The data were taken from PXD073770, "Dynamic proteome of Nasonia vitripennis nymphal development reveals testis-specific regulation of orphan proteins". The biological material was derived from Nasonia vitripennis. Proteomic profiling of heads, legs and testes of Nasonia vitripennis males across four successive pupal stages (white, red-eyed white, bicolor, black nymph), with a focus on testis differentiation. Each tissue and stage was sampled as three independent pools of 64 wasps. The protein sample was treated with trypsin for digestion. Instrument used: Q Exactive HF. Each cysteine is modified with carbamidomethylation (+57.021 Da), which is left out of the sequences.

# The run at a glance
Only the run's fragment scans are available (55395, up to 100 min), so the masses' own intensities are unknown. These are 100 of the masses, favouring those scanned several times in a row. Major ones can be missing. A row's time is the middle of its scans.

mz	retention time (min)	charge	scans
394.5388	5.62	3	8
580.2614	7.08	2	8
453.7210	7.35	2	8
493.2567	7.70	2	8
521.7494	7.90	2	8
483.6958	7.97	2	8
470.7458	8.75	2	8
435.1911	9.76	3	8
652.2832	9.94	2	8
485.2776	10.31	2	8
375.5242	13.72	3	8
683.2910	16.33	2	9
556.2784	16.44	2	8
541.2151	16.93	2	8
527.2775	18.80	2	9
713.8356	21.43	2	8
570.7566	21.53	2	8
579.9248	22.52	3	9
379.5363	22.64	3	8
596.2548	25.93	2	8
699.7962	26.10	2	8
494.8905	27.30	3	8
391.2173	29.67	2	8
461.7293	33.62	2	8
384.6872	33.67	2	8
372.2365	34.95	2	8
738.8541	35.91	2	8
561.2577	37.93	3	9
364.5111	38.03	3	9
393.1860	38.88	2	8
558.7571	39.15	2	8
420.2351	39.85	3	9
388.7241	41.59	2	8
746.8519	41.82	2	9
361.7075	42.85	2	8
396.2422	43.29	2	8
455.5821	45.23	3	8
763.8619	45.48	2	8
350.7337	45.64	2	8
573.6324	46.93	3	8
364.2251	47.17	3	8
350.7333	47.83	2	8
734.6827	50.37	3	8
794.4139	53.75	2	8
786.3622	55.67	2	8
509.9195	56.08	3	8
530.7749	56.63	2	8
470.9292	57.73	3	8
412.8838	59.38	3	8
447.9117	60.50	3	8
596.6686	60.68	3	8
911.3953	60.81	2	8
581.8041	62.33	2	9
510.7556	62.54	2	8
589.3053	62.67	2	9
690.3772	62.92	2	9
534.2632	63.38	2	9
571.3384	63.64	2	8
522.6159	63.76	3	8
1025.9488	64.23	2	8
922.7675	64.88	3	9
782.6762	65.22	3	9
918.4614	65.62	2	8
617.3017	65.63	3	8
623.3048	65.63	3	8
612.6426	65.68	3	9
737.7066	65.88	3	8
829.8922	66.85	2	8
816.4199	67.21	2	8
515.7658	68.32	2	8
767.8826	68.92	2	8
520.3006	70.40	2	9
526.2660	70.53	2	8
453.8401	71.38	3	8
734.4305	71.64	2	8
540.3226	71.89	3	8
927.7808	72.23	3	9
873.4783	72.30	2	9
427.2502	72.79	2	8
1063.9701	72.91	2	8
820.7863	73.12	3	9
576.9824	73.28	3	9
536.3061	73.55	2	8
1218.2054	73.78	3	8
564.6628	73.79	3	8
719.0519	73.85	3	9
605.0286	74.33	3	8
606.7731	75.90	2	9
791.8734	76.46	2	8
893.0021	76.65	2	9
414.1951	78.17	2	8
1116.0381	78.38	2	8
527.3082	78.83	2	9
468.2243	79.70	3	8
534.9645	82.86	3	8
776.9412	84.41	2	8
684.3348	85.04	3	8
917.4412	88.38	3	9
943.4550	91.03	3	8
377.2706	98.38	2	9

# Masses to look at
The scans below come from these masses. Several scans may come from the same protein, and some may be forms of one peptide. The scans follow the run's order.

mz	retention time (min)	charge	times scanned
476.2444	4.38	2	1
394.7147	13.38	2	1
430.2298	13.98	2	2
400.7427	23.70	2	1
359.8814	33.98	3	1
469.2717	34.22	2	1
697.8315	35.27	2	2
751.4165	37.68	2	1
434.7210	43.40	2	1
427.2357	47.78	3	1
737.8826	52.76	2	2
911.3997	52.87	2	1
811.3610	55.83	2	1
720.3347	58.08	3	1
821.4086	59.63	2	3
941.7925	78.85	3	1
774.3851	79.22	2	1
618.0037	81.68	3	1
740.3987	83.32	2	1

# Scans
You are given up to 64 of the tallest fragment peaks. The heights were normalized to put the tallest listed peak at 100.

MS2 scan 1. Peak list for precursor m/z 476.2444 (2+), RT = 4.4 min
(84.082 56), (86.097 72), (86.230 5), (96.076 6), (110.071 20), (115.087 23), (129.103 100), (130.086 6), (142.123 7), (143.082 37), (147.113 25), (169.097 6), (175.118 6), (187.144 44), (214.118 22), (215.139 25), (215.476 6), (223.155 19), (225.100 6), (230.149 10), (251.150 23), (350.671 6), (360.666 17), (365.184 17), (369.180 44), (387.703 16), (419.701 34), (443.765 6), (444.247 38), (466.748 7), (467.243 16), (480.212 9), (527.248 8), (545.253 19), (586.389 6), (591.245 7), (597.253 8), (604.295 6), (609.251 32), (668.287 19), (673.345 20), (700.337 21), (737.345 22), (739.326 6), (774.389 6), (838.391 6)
Best candidate: LTKEDAM[Oxidation]K
Chance of being right: 99%
Protein: 60S ribosomal protein L11 (100123320, A0A7M7G8J5)
Peak labels: 147.113 (y1), 365.184 (y3), 480.212 (y4), 609.251 (y5), 737.345 (y6), 369.180 (y6++), 838.391 (y7), 419.701 (y7++), 215.139 (b2), 129.103 (y1-H2O), 130.086 (y1-NH3), 230.149 (y2-CH4SO), 545.253 (y5-CH4SO), 591.245 (y5-H2O), 673.345 (y6-CH4SO), 360.666 (y6-NH3++), 387.703 (y7-CH4SO++), 187.144 (a2), 444.247 (precursor-CH4SO++), 467.243 (precursor-H2O++), 84.082 (immonium K-NH3), 86.097 (immonium L/I)
Probable co-eluting peptide: AAAAATDM[Oxidation]SK (2+, m/z 476.72): 143.082 (b2), 214.118 (b3), 597.253 (y5), 668.287 (y6), 739.326 (y7)

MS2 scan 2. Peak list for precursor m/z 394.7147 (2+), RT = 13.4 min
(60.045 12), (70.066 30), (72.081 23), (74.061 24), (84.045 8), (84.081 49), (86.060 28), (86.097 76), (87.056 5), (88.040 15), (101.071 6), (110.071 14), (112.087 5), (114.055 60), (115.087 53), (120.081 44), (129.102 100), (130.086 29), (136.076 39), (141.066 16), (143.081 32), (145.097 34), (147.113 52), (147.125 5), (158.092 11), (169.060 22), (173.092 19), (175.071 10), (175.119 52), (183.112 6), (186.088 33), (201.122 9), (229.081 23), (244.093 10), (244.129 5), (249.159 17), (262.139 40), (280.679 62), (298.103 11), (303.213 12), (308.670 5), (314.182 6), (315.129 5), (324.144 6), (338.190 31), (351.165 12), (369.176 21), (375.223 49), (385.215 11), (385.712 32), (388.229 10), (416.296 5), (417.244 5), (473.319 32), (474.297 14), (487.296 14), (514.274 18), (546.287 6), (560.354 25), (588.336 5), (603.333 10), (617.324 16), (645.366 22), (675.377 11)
Best candidate: [Acetyl]-ADSGIKR
Chance of being right: 90%
Protein: SHSP domain-containing protein (100118750, A0A7M7LVB7)
Peak labels: 175.119 (y1), 303.213 (y2), 416.296 (y3), 473.319 (y4), 560.354 (y5), 280.679 (y5++), 675.377 (y6), 338.190 (y6++), 114.055 (b1), 229.081 (b2), 158.092 (y1-NH3), 298.103 (b3-H2O), 86.060 (a1), 385.712 (precursor-H2O++), 60.045 (immonium S), 84.081 (immonium K-NH3), 86.097 (immonium L/I), 88.040 (immonium D), 112.087 (immonium R-NH3)

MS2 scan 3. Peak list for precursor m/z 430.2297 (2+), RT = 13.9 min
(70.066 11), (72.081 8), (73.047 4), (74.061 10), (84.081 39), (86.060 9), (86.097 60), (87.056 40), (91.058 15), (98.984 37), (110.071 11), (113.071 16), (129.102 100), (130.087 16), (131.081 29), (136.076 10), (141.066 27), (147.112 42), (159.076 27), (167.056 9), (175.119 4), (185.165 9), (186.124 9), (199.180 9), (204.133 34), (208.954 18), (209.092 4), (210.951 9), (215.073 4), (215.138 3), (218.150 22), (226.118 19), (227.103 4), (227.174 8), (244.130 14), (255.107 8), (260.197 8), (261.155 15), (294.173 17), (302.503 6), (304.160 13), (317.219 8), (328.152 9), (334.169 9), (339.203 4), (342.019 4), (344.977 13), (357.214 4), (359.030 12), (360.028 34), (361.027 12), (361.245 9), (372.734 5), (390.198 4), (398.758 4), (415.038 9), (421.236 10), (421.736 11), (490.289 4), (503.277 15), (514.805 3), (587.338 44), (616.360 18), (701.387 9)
Best candidate: GTNPETIK
Chance of being right: 99%
Protein: SHSP domain-containing protein (100118750, A0A7M7LVB7)
Peak labels: 147.112 (y1), 260.197 (y2), 361.245 (y3), 490.289 (y4), 587.338 (y5), 294.173 (y5++), 701.387 (y6), 159.076 (b2), 129.102 (y1-H2O), 130.087 (y1-NH3), 141.066 (b2-H2O), 255.107 (b3-H2O), 131.081 (a2), 328.152 (int PET), 70.066 (immonium P), 74.061 (immonium T), 84.081 (immonium K-NH3), 86.097 (immonium L/I), 87.056 (immonium N)

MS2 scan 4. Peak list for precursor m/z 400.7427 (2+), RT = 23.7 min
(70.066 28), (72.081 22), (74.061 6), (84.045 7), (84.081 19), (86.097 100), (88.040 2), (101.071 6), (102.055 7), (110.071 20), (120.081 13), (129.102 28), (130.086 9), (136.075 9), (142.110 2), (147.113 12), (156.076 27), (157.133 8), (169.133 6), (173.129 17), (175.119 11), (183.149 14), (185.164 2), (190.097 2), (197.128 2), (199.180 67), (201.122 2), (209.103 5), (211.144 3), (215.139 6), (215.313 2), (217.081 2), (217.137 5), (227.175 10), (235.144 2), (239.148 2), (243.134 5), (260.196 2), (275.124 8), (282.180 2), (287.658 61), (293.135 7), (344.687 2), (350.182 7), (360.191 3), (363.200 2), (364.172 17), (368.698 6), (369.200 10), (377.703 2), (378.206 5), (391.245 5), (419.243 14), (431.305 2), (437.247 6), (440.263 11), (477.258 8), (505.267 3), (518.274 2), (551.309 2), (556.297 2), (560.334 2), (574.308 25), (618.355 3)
Best candidate: LIPIAHH
Chance of being right: 99%
Protein: SHSP domain-containing protein (100118750, A0A7M7LVB7)
Peak labels: 156.076 (y1), 293.135 (y2), 364.172 (y3), 477.258 (y4), 574.308 (y5), 287.658 (y5++), 227.175 (b2), 275.124 (y2-H2O), 199.180 (a2), 183.149 (int IP-CO), 209.103 (int AH), 211.144 (int IP), 282.180 (int PIA), 70.066 (immonium P), 86.097 (immonium L/I), 110.071 (immonium H)

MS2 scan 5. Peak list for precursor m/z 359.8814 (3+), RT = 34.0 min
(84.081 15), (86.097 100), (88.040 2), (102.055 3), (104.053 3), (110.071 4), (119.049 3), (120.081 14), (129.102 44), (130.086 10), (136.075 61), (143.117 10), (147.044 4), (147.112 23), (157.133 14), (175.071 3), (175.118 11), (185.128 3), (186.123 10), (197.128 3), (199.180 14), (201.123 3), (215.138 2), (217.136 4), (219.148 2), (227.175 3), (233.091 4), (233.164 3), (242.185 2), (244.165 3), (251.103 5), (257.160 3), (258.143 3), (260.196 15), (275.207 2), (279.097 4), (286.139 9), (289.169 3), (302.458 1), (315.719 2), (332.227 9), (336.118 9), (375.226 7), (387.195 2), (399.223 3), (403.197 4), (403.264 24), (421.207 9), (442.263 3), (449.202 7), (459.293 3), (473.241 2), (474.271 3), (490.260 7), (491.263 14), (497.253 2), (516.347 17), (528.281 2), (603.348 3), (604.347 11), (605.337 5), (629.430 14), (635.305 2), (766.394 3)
Best candidate: YDGIILAGKK
Chance of being right: 99%
Protein: 60S ribosomal protein L11 (100123320, A0A7M7G8J5)
Peak labels: 147.112 (y1), 275.207 (y2), 332.227 (y3), 403.264 (y4), 516.347 (y5), 629.430 (y6), 279.097 (b2), 336.118 (b3), 449.202 (b4), 129.102 (y1-H2O), 130.086 (y1-NH3), 251.103 (a2), 421.207 (a4), 157.133 (int LA-CO), 185.128 (int LA), 186.123 (int GK), 199.180 (int II-CO), 227.175 (int II), 257.160 (int AGK), 286.139 (int DGI), 399.223 (int DGII), 84.081 (immonium K-NH3), 86.097 (immonium L/I), 88.040 (immonium D), 136.075 (immonium Y)

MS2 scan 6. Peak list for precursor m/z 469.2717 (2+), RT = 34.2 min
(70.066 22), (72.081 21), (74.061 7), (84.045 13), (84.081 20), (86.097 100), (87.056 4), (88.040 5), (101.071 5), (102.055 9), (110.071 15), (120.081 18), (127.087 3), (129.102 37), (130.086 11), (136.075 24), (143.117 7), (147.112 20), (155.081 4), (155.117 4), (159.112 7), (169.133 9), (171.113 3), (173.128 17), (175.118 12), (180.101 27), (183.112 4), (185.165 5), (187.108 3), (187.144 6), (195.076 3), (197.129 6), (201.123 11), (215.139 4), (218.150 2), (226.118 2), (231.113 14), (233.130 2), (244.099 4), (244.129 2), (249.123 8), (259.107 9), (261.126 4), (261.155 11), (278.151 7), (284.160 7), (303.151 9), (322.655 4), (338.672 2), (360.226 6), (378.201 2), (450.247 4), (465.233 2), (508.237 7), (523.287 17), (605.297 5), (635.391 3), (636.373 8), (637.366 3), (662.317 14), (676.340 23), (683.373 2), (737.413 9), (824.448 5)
Best candidate: LSTLYVNK
Chance of being right: 99%
Protein: Ubiquitin carboxyl-terminal hydrolase 47 (A0A7M7QBM2)
Peak labels: 147.112 (y1), 261.155 (y2), 360.226 (y3), 523.287 (y4), 636.373 (y5), 737.413 (y6), 824.448 (y7), 201.123 (b2), 129.102 (y1-H2O), 130.086 (y1-NH3), 244.129 (y2-NH3), 183.112 (b2-H2O), 284.160 (b3-H2O), 173.128 (a2), 187.144 (int TL-CO), 197.129 (int TL-H2O), 215.139 (int TL), 378.201 (int TLY), 465.233 (int STLY), 72.081 (immonium V), 74.061 (immonium T), 84.081 (immonium K-NH3), 86.097 (immonium L/I), 87.056 (immonium N), 136.075 (immonium Y)

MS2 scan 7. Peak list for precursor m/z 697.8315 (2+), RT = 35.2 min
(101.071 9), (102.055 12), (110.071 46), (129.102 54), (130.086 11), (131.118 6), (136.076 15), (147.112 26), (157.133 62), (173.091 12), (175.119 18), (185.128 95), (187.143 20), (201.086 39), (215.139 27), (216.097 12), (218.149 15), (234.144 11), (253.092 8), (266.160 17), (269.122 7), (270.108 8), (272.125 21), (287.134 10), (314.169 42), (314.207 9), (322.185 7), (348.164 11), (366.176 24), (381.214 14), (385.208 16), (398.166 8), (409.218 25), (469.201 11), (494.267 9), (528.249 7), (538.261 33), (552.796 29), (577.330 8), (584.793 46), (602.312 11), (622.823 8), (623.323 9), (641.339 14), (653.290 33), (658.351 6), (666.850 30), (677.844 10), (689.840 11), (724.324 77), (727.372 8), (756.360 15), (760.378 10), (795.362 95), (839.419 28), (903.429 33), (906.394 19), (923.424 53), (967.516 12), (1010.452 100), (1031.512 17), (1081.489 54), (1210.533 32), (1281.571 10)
Best candidate: LAEASQAADESFR
Chance of being right: 99%
Protein: Tropomyosin-1 (100113505, A0A7M7TD49)
Peak labels: 175.119 (y1), 322.185 (y2), 409.218 (y3), 538.261 (y4), 653.290 (y5), 724.324 (y6), 795.362 (y7), 923.424 (y8), 1010.452 (y9), 1081.489 (y10), 1210.533 (y11), 1281.571 (y12), 185.128 (b2), 314.169 (b3), 385.208 (b4), 906.394 (y8-NH3), 157.133 (a2), 173.091 (int AE-CO), 201.086 (int AE), 216.097 (int SQ), 269.122 (int ASQ-H2O), 272.125 (int AEA), 287.134 (int ASQ), 101.071 (immonium Q), 102.055 (immonium E)

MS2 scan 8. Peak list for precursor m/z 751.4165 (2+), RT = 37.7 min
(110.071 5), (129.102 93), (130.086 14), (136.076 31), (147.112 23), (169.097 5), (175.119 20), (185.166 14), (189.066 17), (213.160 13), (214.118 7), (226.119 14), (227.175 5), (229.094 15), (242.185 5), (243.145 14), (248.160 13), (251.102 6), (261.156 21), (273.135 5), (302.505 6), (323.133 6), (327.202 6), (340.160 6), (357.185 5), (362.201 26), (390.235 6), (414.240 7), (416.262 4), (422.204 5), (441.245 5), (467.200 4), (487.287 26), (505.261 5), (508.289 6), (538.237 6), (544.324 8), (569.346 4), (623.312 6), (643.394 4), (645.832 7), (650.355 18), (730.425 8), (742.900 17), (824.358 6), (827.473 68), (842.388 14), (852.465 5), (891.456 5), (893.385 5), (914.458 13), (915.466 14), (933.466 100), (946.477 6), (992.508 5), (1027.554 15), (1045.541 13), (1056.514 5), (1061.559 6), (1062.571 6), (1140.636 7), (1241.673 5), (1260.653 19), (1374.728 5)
Best candidate: KLSQVENDLITNK
Chance of being right: 99%
Protein: Tropomyosin-1 (100113505, A0A7M7TD49)
Peak labels: 147.112 (y1), 261.156 (y2), 362.201 (y3), 946.477 (y8), 1045.541 (y9), 1260.653 (y11), 242.185 (b2), 914.458 (b8), 1027.554 (b9), 1140.636 (b10), 1241.673 (b11), 129.102 (y1-H2O), 130.086 (y1-NH3), 243.145 (y2-H2O), 505.261 (b9-H2O++), 742.900 (precursor-NH3++), 915.466 (b8 isotope)

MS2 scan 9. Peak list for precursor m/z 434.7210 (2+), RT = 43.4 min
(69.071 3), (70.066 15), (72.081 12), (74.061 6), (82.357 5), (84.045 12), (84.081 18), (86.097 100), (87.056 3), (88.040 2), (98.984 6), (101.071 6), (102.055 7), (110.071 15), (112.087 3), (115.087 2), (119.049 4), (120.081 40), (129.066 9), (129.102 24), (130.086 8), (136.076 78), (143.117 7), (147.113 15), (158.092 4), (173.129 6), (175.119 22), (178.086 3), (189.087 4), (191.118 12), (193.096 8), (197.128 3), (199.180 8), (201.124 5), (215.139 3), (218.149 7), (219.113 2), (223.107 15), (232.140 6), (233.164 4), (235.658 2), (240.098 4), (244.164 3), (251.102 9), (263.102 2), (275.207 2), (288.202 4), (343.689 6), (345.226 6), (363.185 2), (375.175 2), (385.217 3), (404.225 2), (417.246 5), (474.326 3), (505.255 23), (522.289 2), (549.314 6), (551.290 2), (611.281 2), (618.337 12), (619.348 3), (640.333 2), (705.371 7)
Best candidate: YSICLGR
Chance of being right: 99%
Protein: Ubiquitin carboxyl-terminal hydrolase 47 (A0A7M7QBM2)
Peak labels: 175.119 (y1), 232.140 (y2), 345.226 (y3), 505.255 (y4), 618.337 (y5), 705.371 (y6), 251.102 (b2), 158.092 (y1-NH3), 223.107 (a2), 173.129 (int SI-CO), 201.124 (int SI), 86.097 (immonium L/I), 112.087 (immonium R-NH3), 136.076 (immonium Y)

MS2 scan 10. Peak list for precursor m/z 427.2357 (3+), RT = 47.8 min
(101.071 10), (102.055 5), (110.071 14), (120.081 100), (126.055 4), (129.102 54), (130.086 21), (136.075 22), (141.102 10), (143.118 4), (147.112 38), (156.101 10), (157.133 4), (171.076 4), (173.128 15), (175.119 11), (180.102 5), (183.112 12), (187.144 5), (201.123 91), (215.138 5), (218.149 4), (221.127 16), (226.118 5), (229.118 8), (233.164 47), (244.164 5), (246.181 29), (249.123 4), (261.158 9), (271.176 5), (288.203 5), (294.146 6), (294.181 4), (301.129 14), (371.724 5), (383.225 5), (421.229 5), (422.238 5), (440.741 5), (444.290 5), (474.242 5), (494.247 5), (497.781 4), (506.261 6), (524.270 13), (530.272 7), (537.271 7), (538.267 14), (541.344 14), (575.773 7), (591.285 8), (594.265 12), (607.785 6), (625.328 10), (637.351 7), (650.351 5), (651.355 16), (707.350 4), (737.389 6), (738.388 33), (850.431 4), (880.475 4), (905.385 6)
Best candidate: QSALDKIETFK
Chance of being right: 99%
Protein: Ubiquitin carboxyl-terminal hydrolase 47 (A0A7M7QBM2)
Peak labels: 147.112 (y1), 294.181 (y2), 524.270 (y4), 637.351 (y5), 383.225 (y6++), 880.475 (y7), 440.741 (y7++), 129.102 (y1-H2O), 130.086 (y1-NH3), 506.261 (y4-H2O), 625.328 (b6-H2O), 101.071 (a1), 421.229 (precursor-H2O+++), 102.055 (immonium E), 120.081 (immonium F)

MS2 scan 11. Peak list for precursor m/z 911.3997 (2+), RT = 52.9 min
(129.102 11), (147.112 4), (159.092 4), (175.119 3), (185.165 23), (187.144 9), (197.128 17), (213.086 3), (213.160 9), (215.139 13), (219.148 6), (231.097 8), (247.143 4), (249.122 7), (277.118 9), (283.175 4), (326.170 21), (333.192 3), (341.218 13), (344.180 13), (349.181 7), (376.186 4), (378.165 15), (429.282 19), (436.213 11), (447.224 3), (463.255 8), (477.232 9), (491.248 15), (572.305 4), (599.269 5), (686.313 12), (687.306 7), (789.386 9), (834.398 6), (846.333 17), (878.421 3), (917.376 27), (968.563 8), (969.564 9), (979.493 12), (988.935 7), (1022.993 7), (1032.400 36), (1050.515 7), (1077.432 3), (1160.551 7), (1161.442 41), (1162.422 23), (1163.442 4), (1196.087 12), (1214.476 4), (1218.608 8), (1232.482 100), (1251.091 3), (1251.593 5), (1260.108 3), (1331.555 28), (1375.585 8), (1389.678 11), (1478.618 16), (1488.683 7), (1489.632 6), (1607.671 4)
Best candidate: LTEFVAEDACSYSSSR
Chance of being right: 99%
Protein: Ubiquitin carboxyl-terminal hydrolase 47 (A0A7M7QBM2)
Peak labels: 175.119 (y1), 349.181 (y3), 436.213 (y4), 599.269 (y5), 686.313 (y6), 846.333 (y7), 917.376 (y8), 1032.400 (y9), 1161.442 (y10), 1232.482 (y11), 1331.555 (y12), 1478.618 (y13), 1607.671 (y14), 215.139 (b2), 344.180 (b3), 491.248 (b4), 1214.476 (y11-H2O), 197.128 (b2-H2O), 326.170 (b3-H2O), 572.305 (b5-H2O), 187.144 (a2), 463.255 (a4), 213.086 (int TE-H2O), 219.148 (int FV-CO), 231.097 (int TE), 247.143 (int FV), 249.122 (int EF-CO), 277.118 (int EF), 376.186 (int EFV), 378.165 (int TEF), 447.224 (int EFVA), 477.232 (int TEFV)

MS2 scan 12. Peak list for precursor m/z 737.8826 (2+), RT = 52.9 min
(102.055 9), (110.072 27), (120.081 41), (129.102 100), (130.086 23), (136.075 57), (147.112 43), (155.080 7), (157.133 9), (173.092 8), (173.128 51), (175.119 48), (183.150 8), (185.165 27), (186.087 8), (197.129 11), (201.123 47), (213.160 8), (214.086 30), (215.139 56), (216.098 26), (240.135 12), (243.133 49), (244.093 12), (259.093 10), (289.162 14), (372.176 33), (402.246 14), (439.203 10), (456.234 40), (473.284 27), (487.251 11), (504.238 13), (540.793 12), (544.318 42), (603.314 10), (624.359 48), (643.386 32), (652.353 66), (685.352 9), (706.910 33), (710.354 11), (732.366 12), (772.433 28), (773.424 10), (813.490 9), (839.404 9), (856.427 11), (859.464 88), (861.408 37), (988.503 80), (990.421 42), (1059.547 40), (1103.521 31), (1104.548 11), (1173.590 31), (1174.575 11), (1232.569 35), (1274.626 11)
Best candidate: SLTNAESEVAALNR
Chance of being right: 90%
Protein: Tropomyosin-1 (100113505, A0A7M7TD49)
Peak labels: 175.119 (y1), 289.162 (y2), 402.246 (y3), 473.284 (y4), 544.318 (y5), 643.386 (y6), 772.433 (y7), 859.464 (y8), 988.503 (y9), 1059.547 (y10), 1173.590 (y11), 1274.626 (y12), 201.123 (b2), 487.251 (b5), 685.352 (y13-H2O++), 173.128 (a2), 102.055 (immonium E)

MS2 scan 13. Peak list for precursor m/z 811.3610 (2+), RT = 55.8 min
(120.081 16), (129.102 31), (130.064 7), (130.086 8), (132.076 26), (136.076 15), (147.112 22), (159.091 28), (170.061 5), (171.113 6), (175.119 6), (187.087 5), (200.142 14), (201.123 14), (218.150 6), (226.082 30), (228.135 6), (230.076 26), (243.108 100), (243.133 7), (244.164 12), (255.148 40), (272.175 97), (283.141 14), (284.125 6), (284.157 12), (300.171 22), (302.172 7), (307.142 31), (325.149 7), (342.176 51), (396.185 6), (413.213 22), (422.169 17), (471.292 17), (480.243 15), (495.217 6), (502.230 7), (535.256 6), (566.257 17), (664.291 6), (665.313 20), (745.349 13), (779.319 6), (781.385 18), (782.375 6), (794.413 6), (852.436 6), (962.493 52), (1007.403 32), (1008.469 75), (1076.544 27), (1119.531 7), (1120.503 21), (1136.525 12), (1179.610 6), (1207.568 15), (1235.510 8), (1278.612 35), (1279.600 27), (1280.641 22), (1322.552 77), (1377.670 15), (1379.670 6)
Best candidate: WISDINNDEIDCK
Chance of being right: 99%
Protein: Ubiquitin carboxyl-terminal hydrolase 47 (A0A7M7QBM2)
Peak labels: 147.112 (y1), 307.142 (y2), 422.169 (y3), 535.256 (y4), 664.291 (y5), 779.319 (y6), 1007.403 (y8), 1120.503 (y9), 1235.510 (y10), 1322.552 (y11), 300.171 (b2), 502.230 (b4), 129.102 (y1-H2O), 130.086 (y1-NH3), 272.175 (a2), 159.091 (immonium W)
Probable co-eluting peptide: NQVAMNPANTVFDAK (2+, m/z 810.40): 218.150 (y2), 243.108 (b2), 342.176 (b3), 413.213 (b4), 480.243 (y4), 962.493 (y9), 1207.568 (y11), 1278.612 (y12), 1377.670 (y13)

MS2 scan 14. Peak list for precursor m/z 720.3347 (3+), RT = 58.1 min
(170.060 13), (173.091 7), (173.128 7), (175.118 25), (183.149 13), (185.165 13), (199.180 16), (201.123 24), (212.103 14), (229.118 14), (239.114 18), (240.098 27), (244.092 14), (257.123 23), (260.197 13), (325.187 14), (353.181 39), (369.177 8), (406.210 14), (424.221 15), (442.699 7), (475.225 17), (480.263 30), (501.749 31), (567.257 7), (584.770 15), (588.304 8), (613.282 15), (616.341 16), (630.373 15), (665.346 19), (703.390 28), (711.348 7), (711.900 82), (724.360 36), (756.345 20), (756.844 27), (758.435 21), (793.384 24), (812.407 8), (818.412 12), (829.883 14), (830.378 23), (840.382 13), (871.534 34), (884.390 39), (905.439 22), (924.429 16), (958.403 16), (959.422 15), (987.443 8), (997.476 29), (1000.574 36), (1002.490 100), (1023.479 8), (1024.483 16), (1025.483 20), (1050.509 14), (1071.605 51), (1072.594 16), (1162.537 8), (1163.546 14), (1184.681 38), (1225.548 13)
Best candidate: LHSTDGICLCPSDSPICVK
Chance of being right: 99%
Protein: Ubiquitin carboxyl-terminal hydrolase 47 (A0A7M7QBM2)
Peak labels: 406.210 (y3), 616.341 (y5), 818.412 (y7), 905.439 (y8), 1002.490 (y9), 501.749 (y9++), 724.360 (b7), 884.390 (b8), 442.699 (b8++), 997.476 (b9)

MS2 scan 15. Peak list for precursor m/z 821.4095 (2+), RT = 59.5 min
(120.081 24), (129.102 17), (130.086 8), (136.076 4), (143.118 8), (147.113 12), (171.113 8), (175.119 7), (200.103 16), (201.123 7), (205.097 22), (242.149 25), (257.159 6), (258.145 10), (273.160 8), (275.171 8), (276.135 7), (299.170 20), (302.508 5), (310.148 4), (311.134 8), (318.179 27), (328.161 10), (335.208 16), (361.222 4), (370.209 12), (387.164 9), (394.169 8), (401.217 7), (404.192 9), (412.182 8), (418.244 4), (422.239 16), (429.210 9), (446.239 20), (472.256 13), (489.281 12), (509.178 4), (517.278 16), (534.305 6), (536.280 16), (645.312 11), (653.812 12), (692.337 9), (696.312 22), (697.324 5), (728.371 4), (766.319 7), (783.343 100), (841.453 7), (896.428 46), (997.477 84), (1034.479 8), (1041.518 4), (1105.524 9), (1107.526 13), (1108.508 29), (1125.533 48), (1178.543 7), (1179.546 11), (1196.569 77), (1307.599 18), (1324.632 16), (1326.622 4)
Best candidate: FGIQAQTISCNFQK
Chance of being right: 99%
Protein: Proteasome subunit beta (100116439, A0A7M7G0S6)
Peak labels: 147.113 (y1), 275.171 (y2), 422.239 (y3), 536.280 (y4), 696.312 (y5), 783.343 (y6), 896.428 (y7), 997.477 (y8), 1125.533 (y9), 1196.569 (y10), 1324.632 (y11), 205.097 (b2), 318.179 (b3), 446.239 (b4), 517.278 (b5), 129.102 (y1-H2O), 130.086 (y1-NH3), 257.159 (y2-H2O), 258.145 (y2-NH3), 766.319 (y6-NH3), 1107.526 (y9-H2O), 1108.508 (y9-NH3), 1179.546 (y10-NH3), 1307.599 (y11-NH3), 653.812 (y11-H2O++), 429.210 (b4-NH3), 728.371 (b7-H2O), 841.453 (b8-H2O), 418.244 (a4), 489.281 (a5), 143.118 (int GI-CO), 171.113 (int GI), 200.103 (int QA), 201.123 (int IS), 242.149 (int IQ), 276.135 (int FQ), 299.170 (int GIQ), 328.161 (int QAQ), 370.209 (int GIQA), 509.178 (int SCNF), 120.081 (immonium F)

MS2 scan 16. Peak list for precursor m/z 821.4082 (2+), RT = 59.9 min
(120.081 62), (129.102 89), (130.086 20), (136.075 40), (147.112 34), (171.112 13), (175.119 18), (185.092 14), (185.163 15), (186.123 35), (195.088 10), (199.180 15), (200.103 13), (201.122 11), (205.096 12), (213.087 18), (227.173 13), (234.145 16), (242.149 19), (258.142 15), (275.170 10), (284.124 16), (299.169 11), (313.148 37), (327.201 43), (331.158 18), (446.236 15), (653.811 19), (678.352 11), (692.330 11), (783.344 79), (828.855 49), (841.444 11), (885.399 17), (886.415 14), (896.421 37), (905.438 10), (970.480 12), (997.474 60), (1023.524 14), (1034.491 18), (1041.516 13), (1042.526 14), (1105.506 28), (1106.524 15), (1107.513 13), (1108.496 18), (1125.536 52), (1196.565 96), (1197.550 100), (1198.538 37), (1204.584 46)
Same precursor as scan 15 and at about the same time. The peaks in common include that scan's b4, y1, y2, y6, y7, y8, y9 and y10.
Best candidate: FGIQAQTISCNFQK
Chance of being right: 99%
Protein: Proteasome subunit beta (100116439, A0A7M7G0S6)
Peak labels: 147.112 (y1), 275.170 (y2), 783.344 (y6), 896.421 (y7), 997.474 (y8), 1125.536 (y9), 1196.565 (y10), 205.096 (b2), 446.236 (b4), 1106.524 (b10), 129.102 (y1-H2O), 130.086 (y1-NH3), 258.142 (y2-NH3), 1107.513 (y9-H2O), 1108.496 (y9-NH3), 653.811 (y11-H2O++), 841.444 (b8-H2O), 299.169 (int GIQ), 120.081 (immonium F)

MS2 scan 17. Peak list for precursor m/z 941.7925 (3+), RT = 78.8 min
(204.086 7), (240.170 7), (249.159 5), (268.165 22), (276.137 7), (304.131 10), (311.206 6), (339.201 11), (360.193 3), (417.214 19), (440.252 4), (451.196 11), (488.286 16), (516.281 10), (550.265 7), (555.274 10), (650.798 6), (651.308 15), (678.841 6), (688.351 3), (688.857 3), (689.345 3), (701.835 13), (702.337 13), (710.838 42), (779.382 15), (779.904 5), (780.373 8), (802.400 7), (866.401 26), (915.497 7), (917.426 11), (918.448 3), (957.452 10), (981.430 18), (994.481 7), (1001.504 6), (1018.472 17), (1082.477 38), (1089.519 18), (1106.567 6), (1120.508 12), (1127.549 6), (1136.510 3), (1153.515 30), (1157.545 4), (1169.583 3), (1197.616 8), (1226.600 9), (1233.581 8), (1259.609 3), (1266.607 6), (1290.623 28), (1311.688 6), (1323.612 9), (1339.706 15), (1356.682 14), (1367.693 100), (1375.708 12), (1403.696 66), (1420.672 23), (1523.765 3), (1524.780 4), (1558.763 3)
Best candidate: IYEM[Oxidation]GPHLYLGLPGLATDSQTVM[Oxidation]ER
Chance of being right: 99%
Protein: Proteasome subunit beta (100116439, A0A7M7G0S6)
Peak labels: 451.196 (y3), 550.265 (y4), 651.308 (y5), 779.382 (y6), 866.401 (y7), 981.430 (y8), 1082.477 (y9), 1153.515 (y10), 1266.607 (y11), 1323.612 (y12), 1420.672 (y13), 710.838 (y13++), 957.452 (b8), 1120.508 (b9), 1233.581 (b10), 1290.623 (b11), 1403.696 (b12), 802.400 (y7-CH4SO), 917.426 (y8-CH4SO), 1018.472 (y9-CH4SO), 1089.519 (y10-CH4SO), 1136.510 (y10-NH3), 1356.682 (y13-CH4SO), 678.841 (y13-CH4SO++), 701.835 (y13-H2O++), 702.337 (y13-NH3++), 1127.549 (y21-NH3++), 1339.706 (b12-CH4SO), 249.159 (a2), 1375.708 (a12), 268.165 (int GLP), 339.201 (int PGLA), 440.252 (int PGLAT), 555.274 (int PGLATD)
Probable co-eluting peptide: LVM[Oxidation]GVPLYGQSFSLAER (2+, m/z 942.00): 360.193 (b3), 417.214 (b4), 516.281 (b5), 1367.693 (y12)

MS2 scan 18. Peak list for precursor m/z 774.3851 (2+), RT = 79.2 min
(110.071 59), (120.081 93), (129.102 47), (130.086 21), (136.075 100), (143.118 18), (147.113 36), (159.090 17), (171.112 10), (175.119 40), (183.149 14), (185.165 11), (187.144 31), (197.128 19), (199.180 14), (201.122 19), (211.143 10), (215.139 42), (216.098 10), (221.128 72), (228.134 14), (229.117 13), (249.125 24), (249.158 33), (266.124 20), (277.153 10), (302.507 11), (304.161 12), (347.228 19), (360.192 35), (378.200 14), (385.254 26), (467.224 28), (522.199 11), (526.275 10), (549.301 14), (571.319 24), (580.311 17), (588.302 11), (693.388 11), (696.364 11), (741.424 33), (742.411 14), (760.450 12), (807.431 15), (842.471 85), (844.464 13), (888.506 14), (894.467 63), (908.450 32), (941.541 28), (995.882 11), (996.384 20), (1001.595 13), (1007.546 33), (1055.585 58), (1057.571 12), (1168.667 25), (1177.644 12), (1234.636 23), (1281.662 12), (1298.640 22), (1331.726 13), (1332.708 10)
Best candidate: TFGSM[Oxidation]ISNLLYER as its M+1 isotope
Chance of being right: 99%
Protein: Proteasome subunit beta (100116439, A0A7M7G0S6)
Peak labels: 175.119 (y1), 304.161 (y2), 467.224 (y3), 580.311 (y4), 693.388 (y5), 807.431 (y6), 894.467 (y7), 1007.546 (y8), 1298.640 (y11), 249.125 (b2), 1234.636 (y11-CH4SO), 522.199 (b5-H2O), 221.128 (a2), 120.081 (immonium F), 136.075 (immonium Y)

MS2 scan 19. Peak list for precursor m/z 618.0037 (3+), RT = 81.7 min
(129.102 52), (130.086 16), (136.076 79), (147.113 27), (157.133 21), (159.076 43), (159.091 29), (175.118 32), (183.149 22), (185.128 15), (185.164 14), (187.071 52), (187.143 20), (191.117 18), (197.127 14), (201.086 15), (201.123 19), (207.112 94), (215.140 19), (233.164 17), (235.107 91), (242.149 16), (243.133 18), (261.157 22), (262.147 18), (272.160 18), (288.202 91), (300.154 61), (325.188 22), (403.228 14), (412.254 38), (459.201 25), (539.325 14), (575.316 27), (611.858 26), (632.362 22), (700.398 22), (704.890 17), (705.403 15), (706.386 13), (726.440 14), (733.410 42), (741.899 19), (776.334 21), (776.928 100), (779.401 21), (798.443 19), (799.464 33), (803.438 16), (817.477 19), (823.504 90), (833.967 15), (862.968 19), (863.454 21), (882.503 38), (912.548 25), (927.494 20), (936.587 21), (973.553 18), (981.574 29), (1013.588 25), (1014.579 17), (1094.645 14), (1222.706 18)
Best candidate: DAISGWGAIVHIIEKDK
Chance of being right: 99%
Protein: Proteasome subunit beta (100116439, A0A7M7G0S6)
Peak labels: 147.113 (y1), 632.362 (y5), 882.503 (y7), 981.574 (y8), 1094.645 (y9), 1222.706 (y11), 611.858 (y11++), 704.890 (y12++), 733.410 (y13++), 776.928 (y14++), 187.071 (b2), 300.154 (b3), 129.102 (y1-H2O), 130.086 (y1-NH3), 539.325 (y9-NH3++), 159.076 (a2), 272.160 (a3), 242.149 (int GAI), 159.091 (immonium W)
Probable co-eluting peptide: NPLLVLLPDSR (2+, m/z 618.87): 175.118 (y1), 325.188 (b3), 700.398 (y6), 799.464 (y7), 912.548 (y8)

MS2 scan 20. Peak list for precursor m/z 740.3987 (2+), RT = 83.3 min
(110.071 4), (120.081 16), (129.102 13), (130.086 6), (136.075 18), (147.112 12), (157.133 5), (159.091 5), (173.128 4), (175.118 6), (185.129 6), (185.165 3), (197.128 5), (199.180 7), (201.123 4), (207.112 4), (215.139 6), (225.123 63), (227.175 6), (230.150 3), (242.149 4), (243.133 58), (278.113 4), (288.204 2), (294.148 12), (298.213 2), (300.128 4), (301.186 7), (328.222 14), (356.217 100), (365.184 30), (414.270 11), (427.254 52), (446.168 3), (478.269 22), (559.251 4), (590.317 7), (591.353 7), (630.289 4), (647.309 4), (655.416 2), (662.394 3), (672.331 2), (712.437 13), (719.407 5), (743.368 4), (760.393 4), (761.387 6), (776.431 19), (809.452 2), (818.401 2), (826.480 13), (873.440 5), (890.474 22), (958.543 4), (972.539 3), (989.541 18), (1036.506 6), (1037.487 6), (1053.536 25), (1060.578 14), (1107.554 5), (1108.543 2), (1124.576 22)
Best candidate: [Acetyl]-SILAYNGGAIIAM[Oxidation]K
Chance of being right: 99%
Protein: Proteasome subunit beta (100116439, A0A7M7G0S6)
Peak labels: 147.112 (y1), 294.148 (y2), 365.184 (y3), 478.269 (y4), 591.353 (y5), 662.394 (y6), 719.407 (y7), 776.431 (y8), 890.474 (y9), 1053.536 (y10), 1124.576 (y11), 243.133 (b2), 356.217 (b3), 427.254 (b4), 590.317 (b5), 761.387 (b7), 818.401 (b8), 129.102 (y1-H2O), 130.086 (y1-NH3), 230.150 (y2-CH4SO), 301.186 (y3-CH4SO), 414.270 (y4-CH4SO), 655.416 (y7-CH4SO), 712.437 (y8-CH4SO), 826.480 (y9-CH4SO), 873.440 (y9-NH3), 989.541 (y10-CH4SO), 1036.506 (y10-NH3), 1060.578 (y11-CH4SO), 1107.554 (y11-NH3), 225.123 (b2-H2O), 743.368 (b7-H2O), 215.139 (a2), 328.222 (a3), 157.133 (int LA-CO), 185.129 (int LA), 199.180 (int IL-CO), 227.175 (int IL), 242.149 (int GAI), 278.113 (int YN), 298.213 (int ILA), 300.128 (int NGGA), 136.075 (immonium Y)

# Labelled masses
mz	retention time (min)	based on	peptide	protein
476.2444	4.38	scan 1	LTKEDAM[Oxidation]K	60S ribosomal protein L11 (A0A7M7G8J5)
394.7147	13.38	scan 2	[Acetyl]-ADSGIKR	SHSP domain-containing protein (A0A7M7LVB7)
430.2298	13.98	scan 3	GTNPETIK	SHSP domain-containing protein (A0A7M7LVB7)
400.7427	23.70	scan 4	LIPIAHH	SHSP domain-containing protein (A0A7M7LVB7)
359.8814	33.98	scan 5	YDGIILAGKK	60S ribosomal protein L11 (A0A7M7G8J5)
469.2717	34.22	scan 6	LSTLYVNK	Ubiquitin carboxyl-terminal hydrolase 47 (A0A7M7QBM2)
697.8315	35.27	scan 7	LAEASQAADESFR	Tropomyosin-1 (A0A7M7TD49)
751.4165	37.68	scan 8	KLSQVENDLITNK	Tropomyosin-1 (A0A7M7TD49)
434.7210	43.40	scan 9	YSICLGR	Ubiquitin carboxyl-terminal hydrolase 47 (A0A7M7QBM2)
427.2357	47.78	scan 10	QSALDKIETFK	Ubiquitin carboxyl-terminal hydrolase 47 (A0A7M7QBM2)
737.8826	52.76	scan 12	SLTNAESEVAALNR	Tropomyosin-1 (A0A7M7TD49)
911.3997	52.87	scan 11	LTEFVAEDACSYSSSR	Ubiquitin carboxyl-terminal hydrolase 47 (A0A7M7QBM2)
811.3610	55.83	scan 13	WISDINNDEIDCK	Ubiquitin carboxyl-terminal hydrolase 47 (A0A7M7QBM2)
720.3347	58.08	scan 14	LHSTDGICLCPSDSPICVK	Ubiquitin carboxyl-terminal hydrolase 47 (A0A7M7QBM2)
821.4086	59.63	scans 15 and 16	FGIQAQTISCNFQK	Proteasome subunit beta (A0A7M7G0S6)
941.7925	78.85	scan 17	IYEM[Oxidation]GPHLYLGLPGLATDSQTVM[Oxidation]ER	Proteasome subunit beta (A0A7M7G0S6)
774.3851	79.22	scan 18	TFGSM[Oxidation]ISNLLYER as its M+1 isotope	Proteasome subunit beta (A0A7M7G0S6)
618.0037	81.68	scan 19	DAISGWGAIVHIIEKDK	Proteasome subunit beta (A0A7M7G0S6)
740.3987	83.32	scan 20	[Acetyl]-SILAYNGGAIIAM[Oxidation]K	Proteasome subunit beta (A0A7M7G0S6)

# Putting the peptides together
- Scans 1 and 5: 2 peptides of 60S ribosomal protein L11 (100123320, A0A7M7G8J5). These scans cover residues 173-180 and 186-195 of its 195 residues.
- Scans 2, 3 and 4: 3 peptides of SHSP domain-containing protein (100118750, A0A7M7LVB7). These scans cover residues 2-8, 193-200 and 224-230 of its 230 residues.
- Scans 6, 9, 10, 11, 13 and 14: 6 peptides of Ubiquitin carboxyl-terminal hydrolase 47 (A0A7M7QBM2). These scans cover residues 1014-1029, 1040-1046, 1071-1078, 1127-1145 and 1196-1219 of its 1277 residues.
- Scans 7, 8 and 12: 3 peptides of Tropomyosin-1 (100113505, A0A7M7TD49). These scans cover residues 49-61, 77-90 and 113-125 of its 284 residues.
- Scans 15, 16, 17, 18, 19 and 20: 5 peptides of Proteasome subunit beta (100116439, A0A7M7G0S6). These scans cover residues 2-15, 28-66, 86-98 and 178-194 of its 205 residues.